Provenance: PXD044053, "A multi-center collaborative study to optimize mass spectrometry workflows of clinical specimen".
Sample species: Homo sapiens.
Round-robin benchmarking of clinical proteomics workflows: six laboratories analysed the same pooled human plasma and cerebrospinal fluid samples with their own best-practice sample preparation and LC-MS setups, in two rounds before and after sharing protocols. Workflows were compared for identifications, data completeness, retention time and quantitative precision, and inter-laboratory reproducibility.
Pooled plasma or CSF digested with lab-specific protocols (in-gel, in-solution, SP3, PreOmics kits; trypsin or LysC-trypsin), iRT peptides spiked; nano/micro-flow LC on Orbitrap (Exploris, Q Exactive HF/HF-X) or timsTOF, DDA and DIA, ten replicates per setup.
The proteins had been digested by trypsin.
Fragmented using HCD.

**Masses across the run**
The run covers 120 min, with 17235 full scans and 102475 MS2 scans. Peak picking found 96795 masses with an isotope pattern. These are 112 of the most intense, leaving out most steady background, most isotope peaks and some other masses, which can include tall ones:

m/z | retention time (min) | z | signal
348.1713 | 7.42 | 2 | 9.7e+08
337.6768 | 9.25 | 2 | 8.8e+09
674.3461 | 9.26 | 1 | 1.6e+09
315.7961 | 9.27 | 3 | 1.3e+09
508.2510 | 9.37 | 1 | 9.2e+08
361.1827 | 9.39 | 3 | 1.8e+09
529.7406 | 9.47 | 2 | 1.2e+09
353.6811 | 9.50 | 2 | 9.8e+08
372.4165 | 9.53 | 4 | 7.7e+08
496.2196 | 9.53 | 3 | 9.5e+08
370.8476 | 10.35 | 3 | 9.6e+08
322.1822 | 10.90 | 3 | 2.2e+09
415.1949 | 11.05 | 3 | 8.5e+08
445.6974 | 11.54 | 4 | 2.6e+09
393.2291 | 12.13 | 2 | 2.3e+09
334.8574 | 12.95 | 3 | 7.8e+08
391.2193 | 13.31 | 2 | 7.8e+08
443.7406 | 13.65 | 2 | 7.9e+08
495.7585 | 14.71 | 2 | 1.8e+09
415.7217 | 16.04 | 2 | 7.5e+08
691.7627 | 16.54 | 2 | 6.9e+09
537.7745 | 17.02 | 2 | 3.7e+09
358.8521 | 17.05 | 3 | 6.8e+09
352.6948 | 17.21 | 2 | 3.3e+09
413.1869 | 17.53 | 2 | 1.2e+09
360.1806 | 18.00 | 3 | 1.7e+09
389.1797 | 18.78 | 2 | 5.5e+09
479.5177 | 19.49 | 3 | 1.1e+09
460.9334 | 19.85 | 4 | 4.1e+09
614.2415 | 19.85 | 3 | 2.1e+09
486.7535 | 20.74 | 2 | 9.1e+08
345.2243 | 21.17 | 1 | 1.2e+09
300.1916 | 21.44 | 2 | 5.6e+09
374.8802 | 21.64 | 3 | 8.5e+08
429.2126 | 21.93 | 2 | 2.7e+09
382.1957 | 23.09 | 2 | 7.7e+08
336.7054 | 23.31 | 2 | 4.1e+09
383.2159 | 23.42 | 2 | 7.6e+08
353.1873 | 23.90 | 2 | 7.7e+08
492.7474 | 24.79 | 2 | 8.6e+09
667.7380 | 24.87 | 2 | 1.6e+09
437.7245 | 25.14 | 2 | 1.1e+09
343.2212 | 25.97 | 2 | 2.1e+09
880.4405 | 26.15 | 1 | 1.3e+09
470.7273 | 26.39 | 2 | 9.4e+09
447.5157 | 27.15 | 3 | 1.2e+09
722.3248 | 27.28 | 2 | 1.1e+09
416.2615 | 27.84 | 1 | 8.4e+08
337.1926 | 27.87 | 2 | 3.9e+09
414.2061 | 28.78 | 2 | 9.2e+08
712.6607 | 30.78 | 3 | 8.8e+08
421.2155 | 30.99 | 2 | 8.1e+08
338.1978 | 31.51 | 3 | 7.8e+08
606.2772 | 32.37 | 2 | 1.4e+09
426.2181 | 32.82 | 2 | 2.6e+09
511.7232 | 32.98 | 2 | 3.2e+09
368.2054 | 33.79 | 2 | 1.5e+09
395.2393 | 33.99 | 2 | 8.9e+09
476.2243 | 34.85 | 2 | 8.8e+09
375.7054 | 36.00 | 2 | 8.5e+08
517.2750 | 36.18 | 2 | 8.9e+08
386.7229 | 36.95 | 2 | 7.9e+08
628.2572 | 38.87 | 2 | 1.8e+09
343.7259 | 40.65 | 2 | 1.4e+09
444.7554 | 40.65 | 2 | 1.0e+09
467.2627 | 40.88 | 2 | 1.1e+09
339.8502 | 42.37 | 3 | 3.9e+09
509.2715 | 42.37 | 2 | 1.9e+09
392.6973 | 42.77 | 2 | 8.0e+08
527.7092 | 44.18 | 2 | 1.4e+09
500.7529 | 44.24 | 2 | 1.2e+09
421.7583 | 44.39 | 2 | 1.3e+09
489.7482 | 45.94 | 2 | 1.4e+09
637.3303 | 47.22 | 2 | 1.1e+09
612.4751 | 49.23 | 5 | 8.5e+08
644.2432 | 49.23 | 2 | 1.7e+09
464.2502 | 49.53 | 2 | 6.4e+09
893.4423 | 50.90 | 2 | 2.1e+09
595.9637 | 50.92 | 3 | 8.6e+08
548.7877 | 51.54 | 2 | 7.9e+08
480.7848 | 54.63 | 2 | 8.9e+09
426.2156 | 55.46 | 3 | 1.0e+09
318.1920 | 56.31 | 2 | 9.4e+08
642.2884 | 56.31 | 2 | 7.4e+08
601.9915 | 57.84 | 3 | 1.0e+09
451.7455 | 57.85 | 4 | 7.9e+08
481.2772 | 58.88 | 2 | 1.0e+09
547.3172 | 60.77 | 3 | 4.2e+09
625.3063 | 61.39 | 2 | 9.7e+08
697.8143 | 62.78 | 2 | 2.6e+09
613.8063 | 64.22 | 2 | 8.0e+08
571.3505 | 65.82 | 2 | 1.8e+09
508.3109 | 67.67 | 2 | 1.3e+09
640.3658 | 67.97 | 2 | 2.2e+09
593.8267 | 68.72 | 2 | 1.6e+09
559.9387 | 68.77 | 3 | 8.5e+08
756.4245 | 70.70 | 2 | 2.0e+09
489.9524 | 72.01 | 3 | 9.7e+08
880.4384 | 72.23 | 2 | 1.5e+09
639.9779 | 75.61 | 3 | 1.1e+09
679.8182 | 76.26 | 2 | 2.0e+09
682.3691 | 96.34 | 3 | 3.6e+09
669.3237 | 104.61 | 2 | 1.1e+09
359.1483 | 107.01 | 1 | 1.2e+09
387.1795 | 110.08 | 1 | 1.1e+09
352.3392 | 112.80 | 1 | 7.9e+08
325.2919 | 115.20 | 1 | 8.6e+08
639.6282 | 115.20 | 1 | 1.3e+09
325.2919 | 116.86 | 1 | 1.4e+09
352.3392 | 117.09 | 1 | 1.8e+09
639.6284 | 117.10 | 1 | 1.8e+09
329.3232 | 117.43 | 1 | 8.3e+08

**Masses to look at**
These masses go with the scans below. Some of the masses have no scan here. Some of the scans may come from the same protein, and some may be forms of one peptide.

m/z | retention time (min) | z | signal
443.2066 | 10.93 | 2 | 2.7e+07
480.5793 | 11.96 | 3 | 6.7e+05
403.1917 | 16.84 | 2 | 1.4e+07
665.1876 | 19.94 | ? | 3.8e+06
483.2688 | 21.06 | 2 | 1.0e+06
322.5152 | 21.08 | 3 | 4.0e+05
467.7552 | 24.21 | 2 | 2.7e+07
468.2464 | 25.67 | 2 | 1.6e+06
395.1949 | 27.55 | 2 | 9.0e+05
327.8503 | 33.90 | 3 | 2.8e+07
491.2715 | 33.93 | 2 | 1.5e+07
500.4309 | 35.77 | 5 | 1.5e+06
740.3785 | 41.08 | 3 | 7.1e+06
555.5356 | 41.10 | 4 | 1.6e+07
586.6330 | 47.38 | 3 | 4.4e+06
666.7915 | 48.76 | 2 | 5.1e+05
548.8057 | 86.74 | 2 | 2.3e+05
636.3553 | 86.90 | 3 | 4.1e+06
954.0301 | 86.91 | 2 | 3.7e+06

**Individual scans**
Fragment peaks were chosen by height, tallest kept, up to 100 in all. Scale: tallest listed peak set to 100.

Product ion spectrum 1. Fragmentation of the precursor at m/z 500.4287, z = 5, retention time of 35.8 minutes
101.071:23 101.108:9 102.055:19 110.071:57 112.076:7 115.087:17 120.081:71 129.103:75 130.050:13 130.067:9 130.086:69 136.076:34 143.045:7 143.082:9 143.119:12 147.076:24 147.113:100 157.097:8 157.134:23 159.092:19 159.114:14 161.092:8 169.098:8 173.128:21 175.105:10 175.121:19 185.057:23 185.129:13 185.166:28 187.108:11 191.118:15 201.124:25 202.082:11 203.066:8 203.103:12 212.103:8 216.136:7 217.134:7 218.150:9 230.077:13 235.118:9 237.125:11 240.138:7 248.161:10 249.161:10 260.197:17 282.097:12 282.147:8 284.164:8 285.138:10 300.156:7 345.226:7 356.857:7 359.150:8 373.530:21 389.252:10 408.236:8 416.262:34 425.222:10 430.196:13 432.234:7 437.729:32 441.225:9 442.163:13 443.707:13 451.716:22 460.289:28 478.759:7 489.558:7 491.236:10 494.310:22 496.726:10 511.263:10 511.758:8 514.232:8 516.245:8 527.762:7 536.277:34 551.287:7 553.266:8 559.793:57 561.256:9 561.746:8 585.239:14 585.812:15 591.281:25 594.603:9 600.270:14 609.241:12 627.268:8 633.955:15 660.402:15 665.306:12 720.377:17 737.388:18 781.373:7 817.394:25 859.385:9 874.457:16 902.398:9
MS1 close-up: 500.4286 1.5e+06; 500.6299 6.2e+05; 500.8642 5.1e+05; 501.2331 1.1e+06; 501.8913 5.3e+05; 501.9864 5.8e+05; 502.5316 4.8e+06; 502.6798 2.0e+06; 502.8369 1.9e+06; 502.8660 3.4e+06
Annotated peaks: nothing assigned
Proposed sequence: no confident match

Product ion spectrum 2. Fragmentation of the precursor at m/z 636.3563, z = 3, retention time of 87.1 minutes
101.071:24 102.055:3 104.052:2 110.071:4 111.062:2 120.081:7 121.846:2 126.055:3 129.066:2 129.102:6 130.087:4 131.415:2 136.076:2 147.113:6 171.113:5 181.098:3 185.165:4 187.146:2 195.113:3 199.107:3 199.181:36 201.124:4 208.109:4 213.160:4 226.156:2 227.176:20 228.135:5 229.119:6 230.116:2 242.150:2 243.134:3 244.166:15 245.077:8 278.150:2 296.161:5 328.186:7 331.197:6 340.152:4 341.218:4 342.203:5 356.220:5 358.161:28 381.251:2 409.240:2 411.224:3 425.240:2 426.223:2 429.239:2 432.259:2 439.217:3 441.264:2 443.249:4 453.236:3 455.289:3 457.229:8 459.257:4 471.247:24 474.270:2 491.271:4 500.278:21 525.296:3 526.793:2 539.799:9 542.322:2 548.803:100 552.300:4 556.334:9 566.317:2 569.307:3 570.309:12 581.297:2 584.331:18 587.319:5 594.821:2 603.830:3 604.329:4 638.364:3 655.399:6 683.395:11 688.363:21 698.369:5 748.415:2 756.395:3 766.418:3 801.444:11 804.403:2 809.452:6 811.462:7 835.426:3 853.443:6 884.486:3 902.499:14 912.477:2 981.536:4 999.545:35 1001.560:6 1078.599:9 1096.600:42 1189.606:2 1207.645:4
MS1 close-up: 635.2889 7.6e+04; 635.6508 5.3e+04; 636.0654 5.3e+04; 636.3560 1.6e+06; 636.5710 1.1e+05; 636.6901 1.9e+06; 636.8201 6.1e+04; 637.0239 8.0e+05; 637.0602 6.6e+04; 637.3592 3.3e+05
Annotated peaks: {"immonium Q": 101.071, "immonium E": 102.055, "y1-H2O": 129.102, "y1-NH3": 130.087, "y1": 147.113, "internal PT-CO": 171.113, "internal PT-H2O": 181.098, "internal LV-CO": 185.165, "internal PP": 195.113, "internal PT": 199.107, "a2": 199.181, "internal DL-CO": 201.124, "internal LV": 213.160, "y2-H2O": 226.156, "b2": 227.176, "internal VQ": 228.135, "internal DL": 229.119, "internal TQ": 230.116, "internal LE": 243.134, "y2": 244.166, "internal ED": 245.077, "internal PPT-H2O": 278.150, "internal PPT": 296.161, "internal DLV": 328.186, "y3": 331.197, "internal LED-H2O": 340.152, "internal LVQ": 341.218, "b3": 356.220, "internal LED": 358.161, "a4": 443.249, "b4-H2O": 453.236, "internal EDLV": 457.229, "y4": 459.257, "b4": 471.247, "y9-H2O++": 491.271, "y9++": 500.278, "y10-H2O++": 539.799, "y10++": 548.803, "a5": 556.334, "b5-H2O": 566.317, "y5-H2O": 569.307, "b5": 584.331, "y5": 587.319, "y11-H2O++": 603.830, "y11-NH3++": 604.329, "a6": 655.399, "b6": 683.395, "y6": 688.363, "y7": 801.444, "b7": 811.462, "y8-H2O": 884.486, "y8": 902.499, "y9-H2O": 981.536, "y9": 999.545, "y10-H2O": 1078.599, "y10": 1096.600, "y11-NH3": 1207.645}
Proposed sequence: LLEDLVQPPTITQQSPK
Match probability: 99%
Not ruled out: none

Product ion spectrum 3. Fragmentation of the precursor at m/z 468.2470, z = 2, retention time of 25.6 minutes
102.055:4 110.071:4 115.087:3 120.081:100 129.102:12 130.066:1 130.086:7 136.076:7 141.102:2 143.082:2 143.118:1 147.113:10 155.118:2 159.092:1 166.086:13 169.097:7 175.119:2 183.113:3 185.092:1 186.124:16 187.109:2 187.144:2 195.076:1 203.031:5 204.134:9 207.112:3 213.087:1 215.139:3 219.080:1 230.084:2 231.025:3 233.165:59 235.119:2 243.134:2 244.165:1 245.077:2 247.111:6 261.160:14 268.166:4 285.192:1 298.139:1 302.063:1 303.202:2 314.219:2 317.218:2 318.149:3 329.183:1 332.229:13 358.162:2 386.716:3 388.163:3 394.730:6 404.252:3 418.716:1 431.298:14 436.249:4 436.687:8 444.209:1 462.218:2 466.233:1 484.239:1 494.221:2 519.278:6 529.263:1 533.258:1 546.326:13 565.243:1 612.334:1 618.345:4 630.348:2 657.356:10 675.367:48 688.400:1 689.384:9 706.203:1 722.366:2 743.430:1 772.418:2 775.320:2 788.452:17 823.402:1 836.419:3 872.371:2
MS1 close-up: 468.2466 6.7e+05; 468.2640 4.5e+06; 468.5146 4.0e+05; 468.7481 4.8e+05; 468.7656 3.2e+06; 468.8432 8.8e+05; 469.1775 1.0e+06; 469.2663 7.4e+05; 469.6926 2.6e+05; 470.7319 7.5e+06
Annotated peaks: {"y1-H2O": 129.102, "y1-NH3": 130.086, "y1": 147.113, "b2-CH4SO": 183.113, "y2-H2O": 186.124, "y2-NH3": 187.109, "y2": 204.134, "b2": 247.111, "y3": 317.218, "b3": 318.149, "y8-CH4SO++": 386.716, "y4": 404.252, "y8++": 418.716, "parent-CH4SO++": 436.249, "y5": 519.278, "y6": 618.345, "y7": 689.384, "y8-CH4SO": 772.418, "y8": 836.419}
Proposed sequence: VM[Oxidation]AVN[Deamidated]SIGK
Match probability: 90%
Not ruled out: none

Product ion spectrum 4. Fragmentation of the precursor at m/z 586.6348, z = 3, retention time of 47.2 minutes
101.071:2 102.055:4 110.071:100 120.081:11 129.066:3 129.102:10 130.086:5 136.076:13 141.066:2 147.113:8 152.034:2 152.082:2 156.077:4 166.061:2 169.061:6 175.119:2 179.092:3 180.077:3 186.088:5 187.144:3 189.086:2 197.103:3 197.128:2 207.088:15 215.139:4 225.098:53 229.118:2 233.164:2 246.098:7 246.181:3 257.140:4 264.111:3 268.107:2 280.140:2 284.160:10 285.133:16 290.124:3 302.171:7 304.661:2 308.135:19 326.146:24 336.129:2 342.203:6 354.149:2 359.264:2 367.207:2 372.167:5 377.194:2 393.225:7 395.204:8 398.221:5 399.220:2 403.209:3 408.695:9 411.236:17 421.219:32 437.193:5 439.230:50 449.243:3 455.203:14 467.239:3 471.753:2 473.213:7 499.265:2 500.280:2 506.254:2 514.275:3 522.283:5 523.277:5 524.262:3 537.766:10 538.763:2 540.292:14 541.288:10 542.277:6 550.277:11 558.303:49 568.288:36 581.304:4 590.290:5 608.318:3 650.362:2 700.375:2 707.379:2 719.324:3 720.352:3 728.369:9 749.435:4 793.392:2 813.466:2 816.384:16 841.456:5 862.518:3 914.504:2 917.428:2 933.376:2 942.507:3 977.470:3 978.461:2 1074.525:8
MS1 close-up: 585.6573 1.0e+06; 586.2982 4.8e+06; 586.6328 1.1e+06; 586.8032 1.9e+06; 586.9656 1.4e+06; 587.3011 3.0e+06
Annotated peaks: {"a1": 102.055, "immonium F": 120.081, "y1-H2O": 129.102, "y1-NH3": 130.086, "y1": 147.113, "y8++": 408.695, "b8++": 471.753, "b5": 581.304, "y6": 590.290, "a6": 700.375, "y7": 719.324, "b6": 728.369, "a7": 813.466, "y8": 816.384, "b7": 841.456, "a8": 914.504, "y9": 917.428, "b8": 942.507}
Proposed sequence: ERPPTFLTPEGNASNK
Match probability: 90%
Not ruled out: none

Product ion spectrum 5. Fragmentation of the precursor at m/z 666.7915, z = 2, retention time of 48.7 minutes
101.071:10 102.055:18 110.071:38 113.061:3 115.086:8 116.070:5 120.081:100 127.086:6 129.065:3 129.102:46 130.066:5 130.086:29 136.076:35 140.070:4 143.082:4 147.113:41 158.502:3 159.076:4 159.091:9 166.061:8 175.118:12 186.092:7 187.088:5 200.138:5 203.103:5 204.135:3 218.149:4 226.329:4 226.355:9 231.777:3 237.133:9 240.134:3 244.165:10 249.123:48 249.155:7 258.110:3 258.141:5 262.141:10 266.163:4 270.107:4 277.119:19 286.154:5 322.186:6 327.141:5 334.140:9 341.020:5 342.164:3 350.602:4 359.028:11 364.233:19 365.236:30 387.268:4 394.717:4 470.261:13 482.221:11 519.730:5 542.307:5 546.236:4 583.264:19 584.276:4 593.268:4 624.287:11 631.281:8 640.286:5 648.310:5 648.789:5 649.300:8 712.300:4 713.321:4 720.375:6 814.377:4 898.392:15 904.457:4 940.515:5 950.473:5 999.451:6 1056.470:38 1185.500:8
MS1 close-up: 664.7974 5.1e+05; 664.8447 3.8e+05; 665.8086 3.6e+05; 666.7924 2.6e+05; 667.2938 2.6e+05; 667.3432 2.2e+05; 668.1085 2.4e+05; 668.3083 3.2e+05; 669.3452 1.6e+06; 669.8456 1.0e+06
Annotated peaks: {"immonium E": 102.055, "immonium F": 120.081, "y1-H2O": 129.102, "y1-NH3": 130.086, "immonium Y": 136.076, "y1": 147.113, "internal GT": 159.076, "immonium W": 159.091, "a2": 249.123, "y2": 262.141, "b2": 277.119, "b3": 334.140, "y4": 482.221, "y9-H2O++": 519.730, "y5": 583.264, "y10++": 593.268, "y7": 898.392, "y8": 999.451, "y9": 1056.470, "y10": 1185.500}
Proposed sequence: FEGTWETGYDK
Match probability: 99%
Not ruled out: none

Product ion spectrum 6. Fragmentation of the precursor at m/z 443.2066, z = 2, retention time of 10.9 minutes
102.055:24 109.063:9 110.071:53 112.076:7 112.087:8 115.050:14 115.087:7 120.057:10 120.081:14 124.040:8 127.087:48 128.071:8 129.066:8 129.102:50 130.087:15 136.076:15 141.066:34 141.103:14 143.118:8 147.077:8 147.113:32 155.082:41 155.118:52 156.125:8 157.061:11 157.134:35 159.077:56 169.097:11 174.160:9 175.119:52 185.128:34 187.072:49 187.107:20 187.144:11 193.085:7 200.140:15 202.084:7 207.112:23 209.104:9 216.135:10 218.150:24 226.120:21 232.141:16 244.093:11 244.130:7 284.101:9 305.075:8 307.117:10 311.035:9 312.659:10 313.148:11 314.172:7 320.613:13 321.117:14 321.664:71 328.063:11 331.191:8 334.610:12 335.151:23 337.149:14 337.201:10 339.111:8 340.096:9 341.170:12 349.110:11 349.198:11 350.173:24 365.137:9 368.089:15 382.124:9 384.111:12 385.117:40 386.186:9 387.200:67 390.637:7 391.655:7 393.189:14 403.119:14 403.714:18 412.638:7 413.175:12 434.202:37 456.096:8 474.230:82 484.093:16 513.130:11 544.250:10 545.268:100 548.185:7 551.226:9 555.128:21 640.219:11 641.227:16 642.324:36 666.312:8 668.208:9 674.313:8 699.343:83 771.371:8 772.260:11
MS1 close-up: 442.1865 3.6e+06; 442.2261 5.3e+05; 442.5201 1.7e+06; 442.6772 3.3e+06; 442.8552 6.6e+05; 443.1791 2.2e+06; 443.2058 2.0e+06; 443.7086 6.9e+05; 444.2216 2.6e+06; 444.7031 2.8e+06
Annotated peaks: {"immonium E": 102.055, "immonium R-NH3": 112.087, "a2": 159.077, "y1": 175.119, "b2": 187.072, "internal GPA": 226.120, "b3": 244.093, "y6-H2O++": 312.659, "y6-NH3++": 313.148, "y6++": 321.664, "y7-H2O++": 341.170, "y7++": 350.173, "y3": 387.200, "parent-H2O++": 434.202, "y4": 474.230, "y5": 545.268, "y6": 642.324, "y7": 699.343}
Proposed sequence: GEGPASPDR
Match probability: 98%
Not ruled out: none

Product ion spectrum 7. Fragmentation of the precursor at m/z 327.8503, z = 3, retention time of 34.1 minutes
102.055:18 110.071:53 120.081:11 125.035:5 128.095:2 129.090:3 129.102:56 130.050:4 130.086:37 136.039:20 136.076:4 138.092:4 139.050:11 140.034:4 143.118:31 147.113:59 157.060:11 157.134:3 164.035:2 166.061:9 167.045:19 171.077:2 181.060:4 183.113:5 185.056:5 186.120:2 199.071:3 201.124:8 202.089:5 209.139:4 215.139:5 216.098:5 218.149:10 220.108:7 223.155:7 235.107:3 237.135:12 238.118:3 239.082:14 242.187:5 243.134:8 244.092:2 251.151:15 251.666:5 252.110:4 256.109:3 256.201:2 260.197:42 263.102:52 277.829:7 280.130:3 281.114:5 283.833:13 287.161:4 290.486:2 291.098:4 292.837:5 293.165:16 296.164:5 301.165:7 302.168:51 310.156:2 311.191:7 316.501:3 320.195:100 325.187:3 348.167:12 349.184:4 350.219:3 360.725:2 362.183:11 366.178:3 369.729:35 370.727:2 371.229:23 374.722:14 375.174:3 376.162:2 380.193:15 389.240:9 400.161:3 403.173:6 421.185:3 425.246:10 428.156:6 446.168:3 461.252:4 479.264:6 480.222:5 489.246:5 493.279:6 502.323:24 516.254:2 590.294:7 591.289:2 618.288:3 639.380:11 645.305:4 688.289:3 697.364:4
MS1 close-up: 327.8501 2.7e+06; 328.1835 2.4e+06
Annotated peaks: {"immonium E": 102.055, "immonium H": 110.071, "y1-H2O": 129.102, "y1-NH3": 130.086, "y1": 147.113, "y3-H2O++": 186.120, "a2": 216.098, "y2-H2O": 242.187, "b2": 244.092, "y4++": 251.666, "y2": 260.197, "y5-H2O++": 311.191, "y5++": 320.195, "internal EVH-H2O": 348.167, "internal VHL": 350.219, "y6-H2O++": 360.725, "internal HLE-H2O": 362.183, "internal EVH": 366.178, "y6++": 369.729, "y3-H2O": 371.229, "internal HLE": 380.193, "y3": 389.240, "y7-H2O++": 425.246, "internal EVHL": 479.264, "b4": 480.222, "internal HLEI": 493.279, "y4": 502.323, "y5": 639.380}
Proposed sequence: NEVHLEIK
Match probability: 99%
Not ruled out: none

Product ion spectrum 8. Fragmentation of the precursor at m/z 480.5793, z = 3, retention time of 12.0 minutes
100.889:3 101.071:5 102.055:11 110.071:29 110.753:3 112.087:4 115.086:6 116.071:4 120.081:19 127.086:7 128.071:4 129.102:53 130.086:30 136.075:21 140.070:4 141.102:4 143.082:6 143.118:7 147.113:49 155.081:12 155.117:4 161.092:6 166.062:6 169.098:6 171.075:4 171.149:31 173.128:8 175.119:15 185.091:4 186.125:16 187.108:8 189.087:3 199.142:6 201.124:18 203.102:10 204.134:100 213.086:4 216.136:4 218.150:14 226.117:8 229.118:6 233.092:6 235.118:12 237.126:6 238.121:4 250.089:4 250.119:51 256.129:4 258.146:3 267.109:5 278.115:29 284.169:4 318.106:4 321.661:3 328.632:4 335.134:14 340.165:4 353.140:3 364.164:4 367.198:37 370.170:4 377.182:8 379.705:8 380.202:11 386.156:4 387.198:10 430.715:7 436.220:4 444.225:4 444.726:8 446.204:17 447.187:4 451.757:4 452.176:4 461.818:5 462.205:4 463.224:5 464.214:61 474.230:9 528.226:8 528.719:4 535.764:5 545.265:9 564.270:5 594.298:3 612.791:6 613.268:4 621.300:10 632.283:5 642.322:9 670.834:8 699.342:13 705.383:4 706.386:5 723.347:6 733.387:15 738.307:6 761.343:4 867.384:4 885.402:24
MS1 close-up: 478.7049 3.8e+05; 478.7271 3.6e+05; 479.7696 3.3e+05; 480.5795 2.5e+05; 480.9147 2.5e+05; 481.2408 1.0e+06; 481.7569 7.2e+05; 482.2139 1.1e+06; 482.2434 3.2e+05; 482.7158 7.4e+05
Relative to scan 6, this peptide measures about 554.32 Da heavier. Shared peaks include that scan's y1, y3, y4, y5, y6, y6++ and y7.
Annotated peaks: {"immonium E": 102.055, "immonium R-NH3": 112.087, "a2": 171.149, "y1": 175.119, "b2": 199.142, "y6++": 321.661, "y3-NH3": 370.170, "y3": 387.198, "y4": 474.230, "y10++": 535.764, "y5": 545.265, "y11++": 564.270, "y12-NH3++": 612.791, "y12++": 621.300, "y6": 642.322, "y13++": 670.834, "y7": 699.342, "y9-H2O": 867.384, "y9": 885.402}
Proposed sequence: VVNGK[Carbamidomethyl]GEGPASPDR
Match probability: 70%
Not ruled out: none of these (30%)

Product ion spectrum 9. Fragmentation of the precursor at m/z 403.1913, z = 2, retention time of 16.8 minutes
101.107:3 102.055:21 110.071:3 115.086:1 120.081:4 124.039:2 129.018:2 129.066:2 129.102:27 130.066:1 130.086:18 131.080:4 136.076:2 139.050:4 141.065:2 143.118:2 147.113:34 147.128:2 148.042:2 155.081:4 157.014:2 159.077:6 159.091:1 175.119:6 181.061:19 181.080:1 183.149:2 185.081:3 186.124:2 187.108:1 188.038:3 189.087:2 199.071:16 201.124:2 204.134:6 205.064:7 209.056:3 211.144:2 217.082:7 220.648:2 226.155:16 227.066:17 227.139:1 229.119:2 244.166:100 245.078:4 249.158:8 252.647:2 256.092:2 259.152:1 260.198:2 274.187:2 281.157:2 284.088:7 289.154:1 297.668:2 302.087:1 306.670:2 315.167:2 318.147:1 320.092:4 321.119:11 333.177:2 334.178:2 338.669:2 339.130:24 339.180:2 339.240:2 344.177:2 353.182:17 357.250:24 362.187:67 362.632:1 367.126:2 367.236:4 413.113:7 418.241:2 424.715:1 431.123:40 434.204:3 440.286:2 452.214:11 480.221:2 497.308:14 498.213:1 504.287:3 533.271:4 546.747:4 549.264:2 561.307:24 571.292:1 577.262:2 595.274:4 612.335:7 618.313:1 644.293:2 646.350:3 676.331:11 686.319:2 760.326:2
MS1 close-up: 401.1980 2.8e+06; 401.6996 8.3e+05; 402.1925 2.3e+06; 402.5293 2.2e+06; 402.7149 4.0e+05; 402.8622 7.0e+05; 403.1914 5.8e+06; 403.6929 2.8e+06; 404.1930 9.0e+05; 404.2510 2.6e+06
Annotated peaks: {"immonium K": 101.107, "a1": 102.055, "y1-H2O": 129.102, "y1-NH3": 130.086, "y1": 147.113, "internal LP-CO": 183.149, "internal GM[Oxidation]": 205.064, "internal LP": 211.144, "a2": 217.082, "y4-CH4SO++": 220.648, "y2-H2O": 226.155, "b2-H2O": 227.066, "y2-NH3": 227.139, "y2": 244.166, "b2": 245.078, "y5-CH4SO++": 249.158, "y4++": 252.647, "y5++": 281.157, "b3-H2O": 284.088, "y6-CH4SO++": 306.670, "internal GM[Oxidation]L": 318.147, "internal DGM[Oxidation]": 320.092, "y6++": 338.669, "y3-H2O": 339.240, "y3": 357.250, "b4-H2O": 431.123, "y4-CH4SO": 440.286, "y5-CH4SO": 497.308, "y4": 504.287, "y5": 561.307, "b6-CH4SO": 595.274, "y6-CH4SO": 612.335, "y6": 676.331}
Proposed sequence: EDGM[Oxidation]LPK
Match probability: 99%
Not ruled out: none

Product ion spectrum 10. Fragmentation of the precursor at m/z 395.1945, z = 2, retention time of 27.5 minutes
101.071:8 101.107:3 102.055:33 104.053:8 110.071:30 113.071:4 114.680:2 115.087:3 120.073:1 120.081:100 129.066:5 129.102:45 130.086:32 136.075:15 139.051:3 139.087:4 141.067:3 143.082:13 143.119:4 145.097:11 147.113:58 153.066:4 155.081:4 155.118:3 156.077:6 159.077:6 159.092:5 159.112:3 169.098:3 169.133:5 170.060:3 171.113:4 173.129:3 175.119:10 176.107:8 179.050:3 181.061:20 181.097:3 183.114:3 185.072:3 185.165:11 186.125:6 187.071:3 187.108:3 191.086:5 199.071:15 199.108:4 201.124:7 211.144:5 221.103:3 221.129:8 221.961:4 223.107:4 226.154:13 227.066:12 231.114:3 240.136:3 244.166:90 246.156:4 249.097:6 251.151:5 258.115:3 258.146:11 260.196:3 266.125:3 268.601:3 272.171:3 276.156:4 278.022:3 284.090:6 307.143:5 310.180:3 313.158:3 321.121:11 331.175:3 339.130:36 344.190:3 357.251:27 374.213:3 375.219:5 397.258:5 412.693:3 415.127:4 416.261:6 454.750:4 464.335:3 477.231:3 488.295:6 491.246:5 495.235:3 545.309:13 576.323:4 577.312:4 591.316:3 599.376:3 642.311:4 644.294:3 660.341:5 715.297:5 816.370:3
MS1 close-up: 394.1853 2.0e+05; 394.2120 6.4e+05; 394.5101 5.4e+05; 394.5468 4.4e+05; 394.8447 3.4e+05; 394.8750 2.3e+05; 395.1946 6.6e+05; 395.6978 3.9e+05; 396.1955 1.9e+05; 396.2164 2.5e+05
Relative to scan 9, the neutral mass is about 15.99 Da lighter. The peaks in common include that scan's y1, y2 and y3. Moved by the same mass: that scan's y4 to 488.295, y5 to 545.309, y6 to 660.341.
Annotated peaks: {"immonium K": 101.107, "a1": 102.055, "immonium M": 104.053, "y1-H2O": 129.102, "y1-NH3": 130.086, "y1": 147.113, "y2-H2O": 226.154, "b2-H2O": 227.066, "y2": 244.166, "b3-H2O": 284.090, "y3": 357.251, "b4-H2O": 415.127, "y4": 488.295, "y5": 545.309, "y6": 660.341}
Proposed sequence: EDGMLPK
Match probability: 99%
Not ruled out: none

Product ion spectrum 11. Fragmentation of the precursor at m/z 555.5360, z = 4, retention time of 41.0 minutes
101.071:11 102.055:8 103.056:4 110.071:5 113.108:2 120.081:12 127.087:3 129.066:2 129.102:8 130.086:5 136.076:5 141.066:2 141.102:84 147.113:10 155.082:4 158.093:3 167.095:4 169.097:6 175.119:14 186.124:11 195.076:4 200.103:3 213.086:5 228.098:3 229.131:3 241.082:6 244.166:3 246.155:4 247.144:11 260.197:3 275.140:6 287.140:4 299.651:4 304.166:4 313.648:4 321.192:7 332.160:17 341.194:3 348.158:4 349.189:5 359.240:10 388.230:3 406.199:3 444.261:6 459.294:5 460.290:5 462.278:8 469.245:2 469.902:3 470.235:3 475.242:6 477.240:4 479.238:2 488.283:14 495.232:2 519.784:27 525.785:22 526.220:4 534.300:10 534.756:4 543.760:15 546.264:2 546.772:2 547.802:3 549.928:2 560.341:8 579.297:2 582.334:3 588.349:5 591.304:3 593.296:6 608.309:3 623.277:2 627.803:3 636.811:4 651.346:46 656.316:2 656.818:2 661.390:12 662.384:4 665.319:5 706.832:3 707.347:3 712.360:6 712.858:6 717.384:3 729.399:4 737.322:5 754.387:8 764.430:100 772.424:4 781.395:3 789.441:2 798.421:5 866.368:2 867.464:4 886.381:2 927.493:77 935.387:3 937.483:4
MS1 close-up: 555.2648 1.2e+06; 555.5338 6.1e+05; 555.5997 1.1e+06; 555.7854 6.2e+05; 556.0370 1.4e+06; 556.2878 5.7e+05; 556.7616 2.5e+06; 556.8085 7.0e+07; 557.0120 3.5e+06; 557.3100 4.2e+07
Annotated peaks: {"immonium Q": 101.071, "immonium E": 102.055, "immonium H": 110.071, "a2": 127.087, "y1-H2O": 129.102, "y1-NH3": 130.086, "y1": 147.113, "b2": 155.082, "y2": 260.197, "y4": 459.294, "b8-H2O++": 470.235, "b8++": 479.238, "b9-H2O++": 534.756, "b9++": 543.760, "y5": 560.341, "b5": 591.304, "b10++": 593.296, "b11-H2O++": 627.803, "b11++": 636.811, "b12-H2O++": 656.316, "b12-H2O++ isotope": 656.818, "y6": 661.390, "b12++": 665.319, "b13-H2O++": 706.832, "y7-NH3": 772.424, "y7": 789.441}
Proposed sequence: PGLWHHQTEVSGTQTTAQLK
Match probability: 90%
Not ruled out: none

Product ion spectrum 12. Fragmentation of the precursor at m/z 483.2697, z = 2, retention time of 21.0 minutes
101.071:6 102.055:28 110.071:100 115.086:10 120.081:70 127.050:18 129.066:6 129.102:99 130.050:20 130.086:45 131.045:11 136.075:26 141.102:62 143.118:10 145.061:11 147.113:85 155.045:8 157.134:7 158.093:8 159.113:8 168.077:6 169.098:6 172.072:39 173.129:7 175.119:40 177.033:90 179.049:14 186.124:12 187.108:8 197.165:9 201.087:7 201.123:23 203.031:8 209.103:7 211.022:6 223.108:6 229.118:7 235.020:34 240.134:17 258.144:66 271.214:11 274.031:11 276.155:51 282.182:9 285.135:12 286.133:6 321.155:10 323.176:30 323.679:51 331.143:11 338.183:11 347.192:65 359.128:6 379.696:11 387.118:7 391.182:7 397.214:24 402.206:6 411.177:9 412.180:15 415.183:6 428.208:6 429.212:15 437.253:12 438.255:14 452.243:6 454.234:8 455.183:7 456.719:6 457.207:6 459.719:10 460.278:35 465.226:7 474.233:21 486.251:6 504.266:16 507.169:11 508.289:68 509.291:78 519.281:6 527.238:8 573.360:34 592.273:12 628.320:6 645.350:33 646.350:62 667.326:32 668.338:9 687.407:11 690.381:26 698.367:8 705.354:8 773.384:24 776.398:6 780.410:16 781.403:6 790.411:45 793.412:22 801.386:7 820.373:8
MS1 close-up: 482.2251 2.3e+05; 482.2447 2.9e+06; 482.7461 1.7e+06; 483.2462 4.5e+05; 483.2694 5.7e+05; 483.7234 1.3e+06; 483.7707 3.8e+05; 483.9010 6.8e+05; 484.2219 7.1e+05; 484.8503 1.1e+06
Annotated peaks: {"immonium E": 102.055, "y1-H2O": 129.102, "y1-NH3": 130.086, "immonium Y": 136.075, "y1": 147.113, "b2-NH3": 169.098, "b2": 186.124, "y2-H2O": 258.144, "a3": 271.214, "y2": 276.155, "b3-NH3": 282.182, "y4-H2O": 486.251, "y4": 504.266, "y5": 667.326, "b6": 690.381, "y6": 780.410}
Proposed sequence: KGLYVEEK
Match probability: 95%
Not ruled out: none

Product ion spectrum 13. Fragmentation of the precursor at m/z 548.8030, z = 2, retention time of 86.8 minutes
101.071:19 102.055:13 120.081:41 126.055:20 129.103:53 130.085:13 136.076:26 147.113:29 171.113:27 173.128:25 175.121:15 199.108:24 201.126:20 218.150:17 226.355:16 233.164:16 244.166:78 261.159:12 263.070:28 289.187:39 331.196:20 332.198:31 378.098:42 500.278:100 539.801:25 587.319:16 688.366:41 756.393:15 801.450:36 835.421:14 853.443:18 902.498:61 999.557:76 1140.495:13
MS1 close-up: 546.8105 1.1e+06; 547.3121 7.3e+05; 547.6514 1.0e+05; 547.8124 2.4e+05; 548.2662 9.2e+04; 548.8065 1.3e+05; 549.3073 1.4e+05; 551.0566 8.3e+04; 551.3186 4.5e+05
Compared with scan 2, this peptide measures about 810.46 Da lighter. Shared peaks include that scan's y2, y3, y5, y6, y7, y8, y9 and y9++.
Annotated peaks: {"immonium Q": 101.071, "y1-H2O": 129.103, "y1-NH3": 130.085, "y1": 147.113, "internal PT-CO": 171.113, "internal PT": 199.108, "y2": 244.166, "y3": 331.196, "y9++": 500.278, "parent-H2O++": 539.801, "y5": 587.319, "y6": 688.366, "y7": 801.450, "b8": 853.443, "y8": 902.498, "y9": 999.557}
Proposed sequence: PPTITQQSPK
Match probability: 99%
Not ruled out: none

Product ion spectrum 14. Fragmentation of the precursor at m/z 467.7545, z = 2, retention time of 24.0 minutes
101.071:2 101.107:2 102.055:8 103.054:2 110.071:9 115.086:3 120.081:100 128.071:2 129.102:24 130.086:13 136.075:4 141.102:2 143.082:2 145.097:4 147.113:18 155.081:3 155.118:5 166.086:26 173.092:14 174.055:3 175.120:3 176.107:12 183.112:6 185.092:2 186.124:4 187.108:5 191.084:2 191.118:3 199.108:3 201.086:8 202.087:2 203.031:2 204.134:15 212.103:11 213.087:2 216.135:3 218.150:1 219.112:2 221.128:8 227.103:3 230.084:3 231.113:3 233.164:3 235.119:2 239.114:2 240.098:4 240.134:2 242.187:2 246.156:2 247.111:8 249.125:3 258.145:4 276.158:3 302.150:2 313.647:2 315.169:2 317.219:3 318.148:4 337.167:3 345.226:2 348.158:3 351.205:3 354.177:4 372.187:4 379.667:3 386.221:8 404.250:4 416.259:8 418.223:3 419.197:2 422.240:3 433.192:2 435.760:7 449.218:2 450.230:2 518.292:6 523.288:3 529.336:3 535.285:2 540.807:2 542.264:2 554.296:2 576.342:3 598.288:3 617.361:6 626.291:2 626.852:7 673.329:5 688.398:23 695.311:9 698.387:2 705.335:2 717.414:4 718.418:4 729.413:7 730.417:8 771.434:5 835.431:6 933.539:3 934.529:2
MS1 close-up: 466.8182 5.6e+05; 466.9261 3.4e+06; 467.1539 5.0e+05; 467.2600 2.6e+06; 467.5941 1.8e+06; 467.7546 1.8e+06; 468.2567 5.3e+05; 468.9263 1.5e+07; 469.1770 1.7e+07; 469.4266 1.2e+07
Compared with scan 3, this peptide measures about 0.99 Da lighter. Shared peaks include that scan's b2, b3, y1, y2, y3 and y4. Shifted by that mass, divided by the ion's charge: that scan's y5 to 518.292, y6 to 617.361, y7 to 688.398, y8 to 835.431, y8++ to 418.223.
Annotated peaks: {"immonium K": 101.107, "y1-H2O": 129.102, "y1-NH3": 130.086, "y1": 147.113, "b2-CH4SO": 183.112, "y2-H2O": 186.124, "y2-NH3": 187.108, "y2": 204.134, "internal SIG-H2O": 240.134, "b2": 247.111, "internal SIG": 258.145, "y3": 317.219, "b3": 318.148, "internal AVNS": 372.187, "y8-CH4SO++": 386.221, "y4": 404.250, "y8++": 418.223, "y5": 518.292, "b6-CH4SO": 554.296, "y6": 617.361, "y7": 688.398, "y8-CH4SO": 771.434, "y8": 835.431}
Proposed sequence: VM[Oxidation]AVNSIGK
Match probability: 99%
Not ruled out: none

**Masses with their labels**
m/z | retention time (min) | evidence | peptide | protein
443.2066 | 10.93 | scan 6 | GEGPASPDR | NRCAM
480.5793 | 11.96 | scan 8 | VVNGK[Carbamidomethyl]GEGPASPDR (uncertain) | NRCAM, if the peptide is right
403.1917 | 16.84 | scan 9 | EDGM[Oxidation]LPK | NRCAM
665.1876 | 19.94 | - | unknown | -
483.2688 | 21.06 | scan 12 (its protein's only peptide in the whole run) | KGLYVEEK | EFL1 (rests on one peptide)
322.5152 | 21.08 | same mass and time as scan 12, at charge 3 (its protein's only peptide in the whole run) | KGLYVEEK | EFL1 (rests on one peptide)
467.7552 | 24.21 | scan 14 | VM[Oxidation]AVNSIGK | NRCAM
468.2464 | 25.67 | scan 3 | VM[Oxidation]AVN[Deamidated]SIGK | NRCAM
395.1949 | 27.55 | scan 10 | EDGMLPK | NRCAM
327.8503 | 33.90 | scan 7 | NEVHLEIK | NRCAM
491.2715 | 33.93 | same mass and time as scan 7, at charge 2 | NEVHLEIK | NRCAM
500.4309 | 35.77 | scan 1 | unknown | -
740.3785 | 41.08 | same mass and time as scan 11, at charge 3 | PGLWHHQTEVSGTQTTAQLK | NRCAM
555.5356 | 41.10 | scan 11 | PGLWHHQTEVSGTQTTAQLK | NRCAM
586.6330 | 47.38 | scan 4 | ERPPTFLTPEGNASNK | NRCAM
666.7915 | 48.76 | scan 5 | FEGTWETGYDK | ADGRL1
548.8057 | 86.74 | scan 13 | PPTITQQSPK | NRCAM
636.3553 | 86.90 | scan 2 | LLEDLVQPPTITQQSPK | NRCAM
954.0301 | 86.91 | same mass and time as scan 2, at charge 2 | LLEDLVQPPTITQQSPK | NRCAM

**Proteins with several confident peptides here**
- Scans 2, 3, 4, 6, 7, 9, 10, 11, 13 and 14: 8 peptides of Neuronal cell adhesion molecule (NRCAM, Q92823). These scans cover residues 38-54, 265-280, 307-313, 536-543, 691-710, 721-729 and 935-943 of its 1304 residues. Scan 8 may belong here too.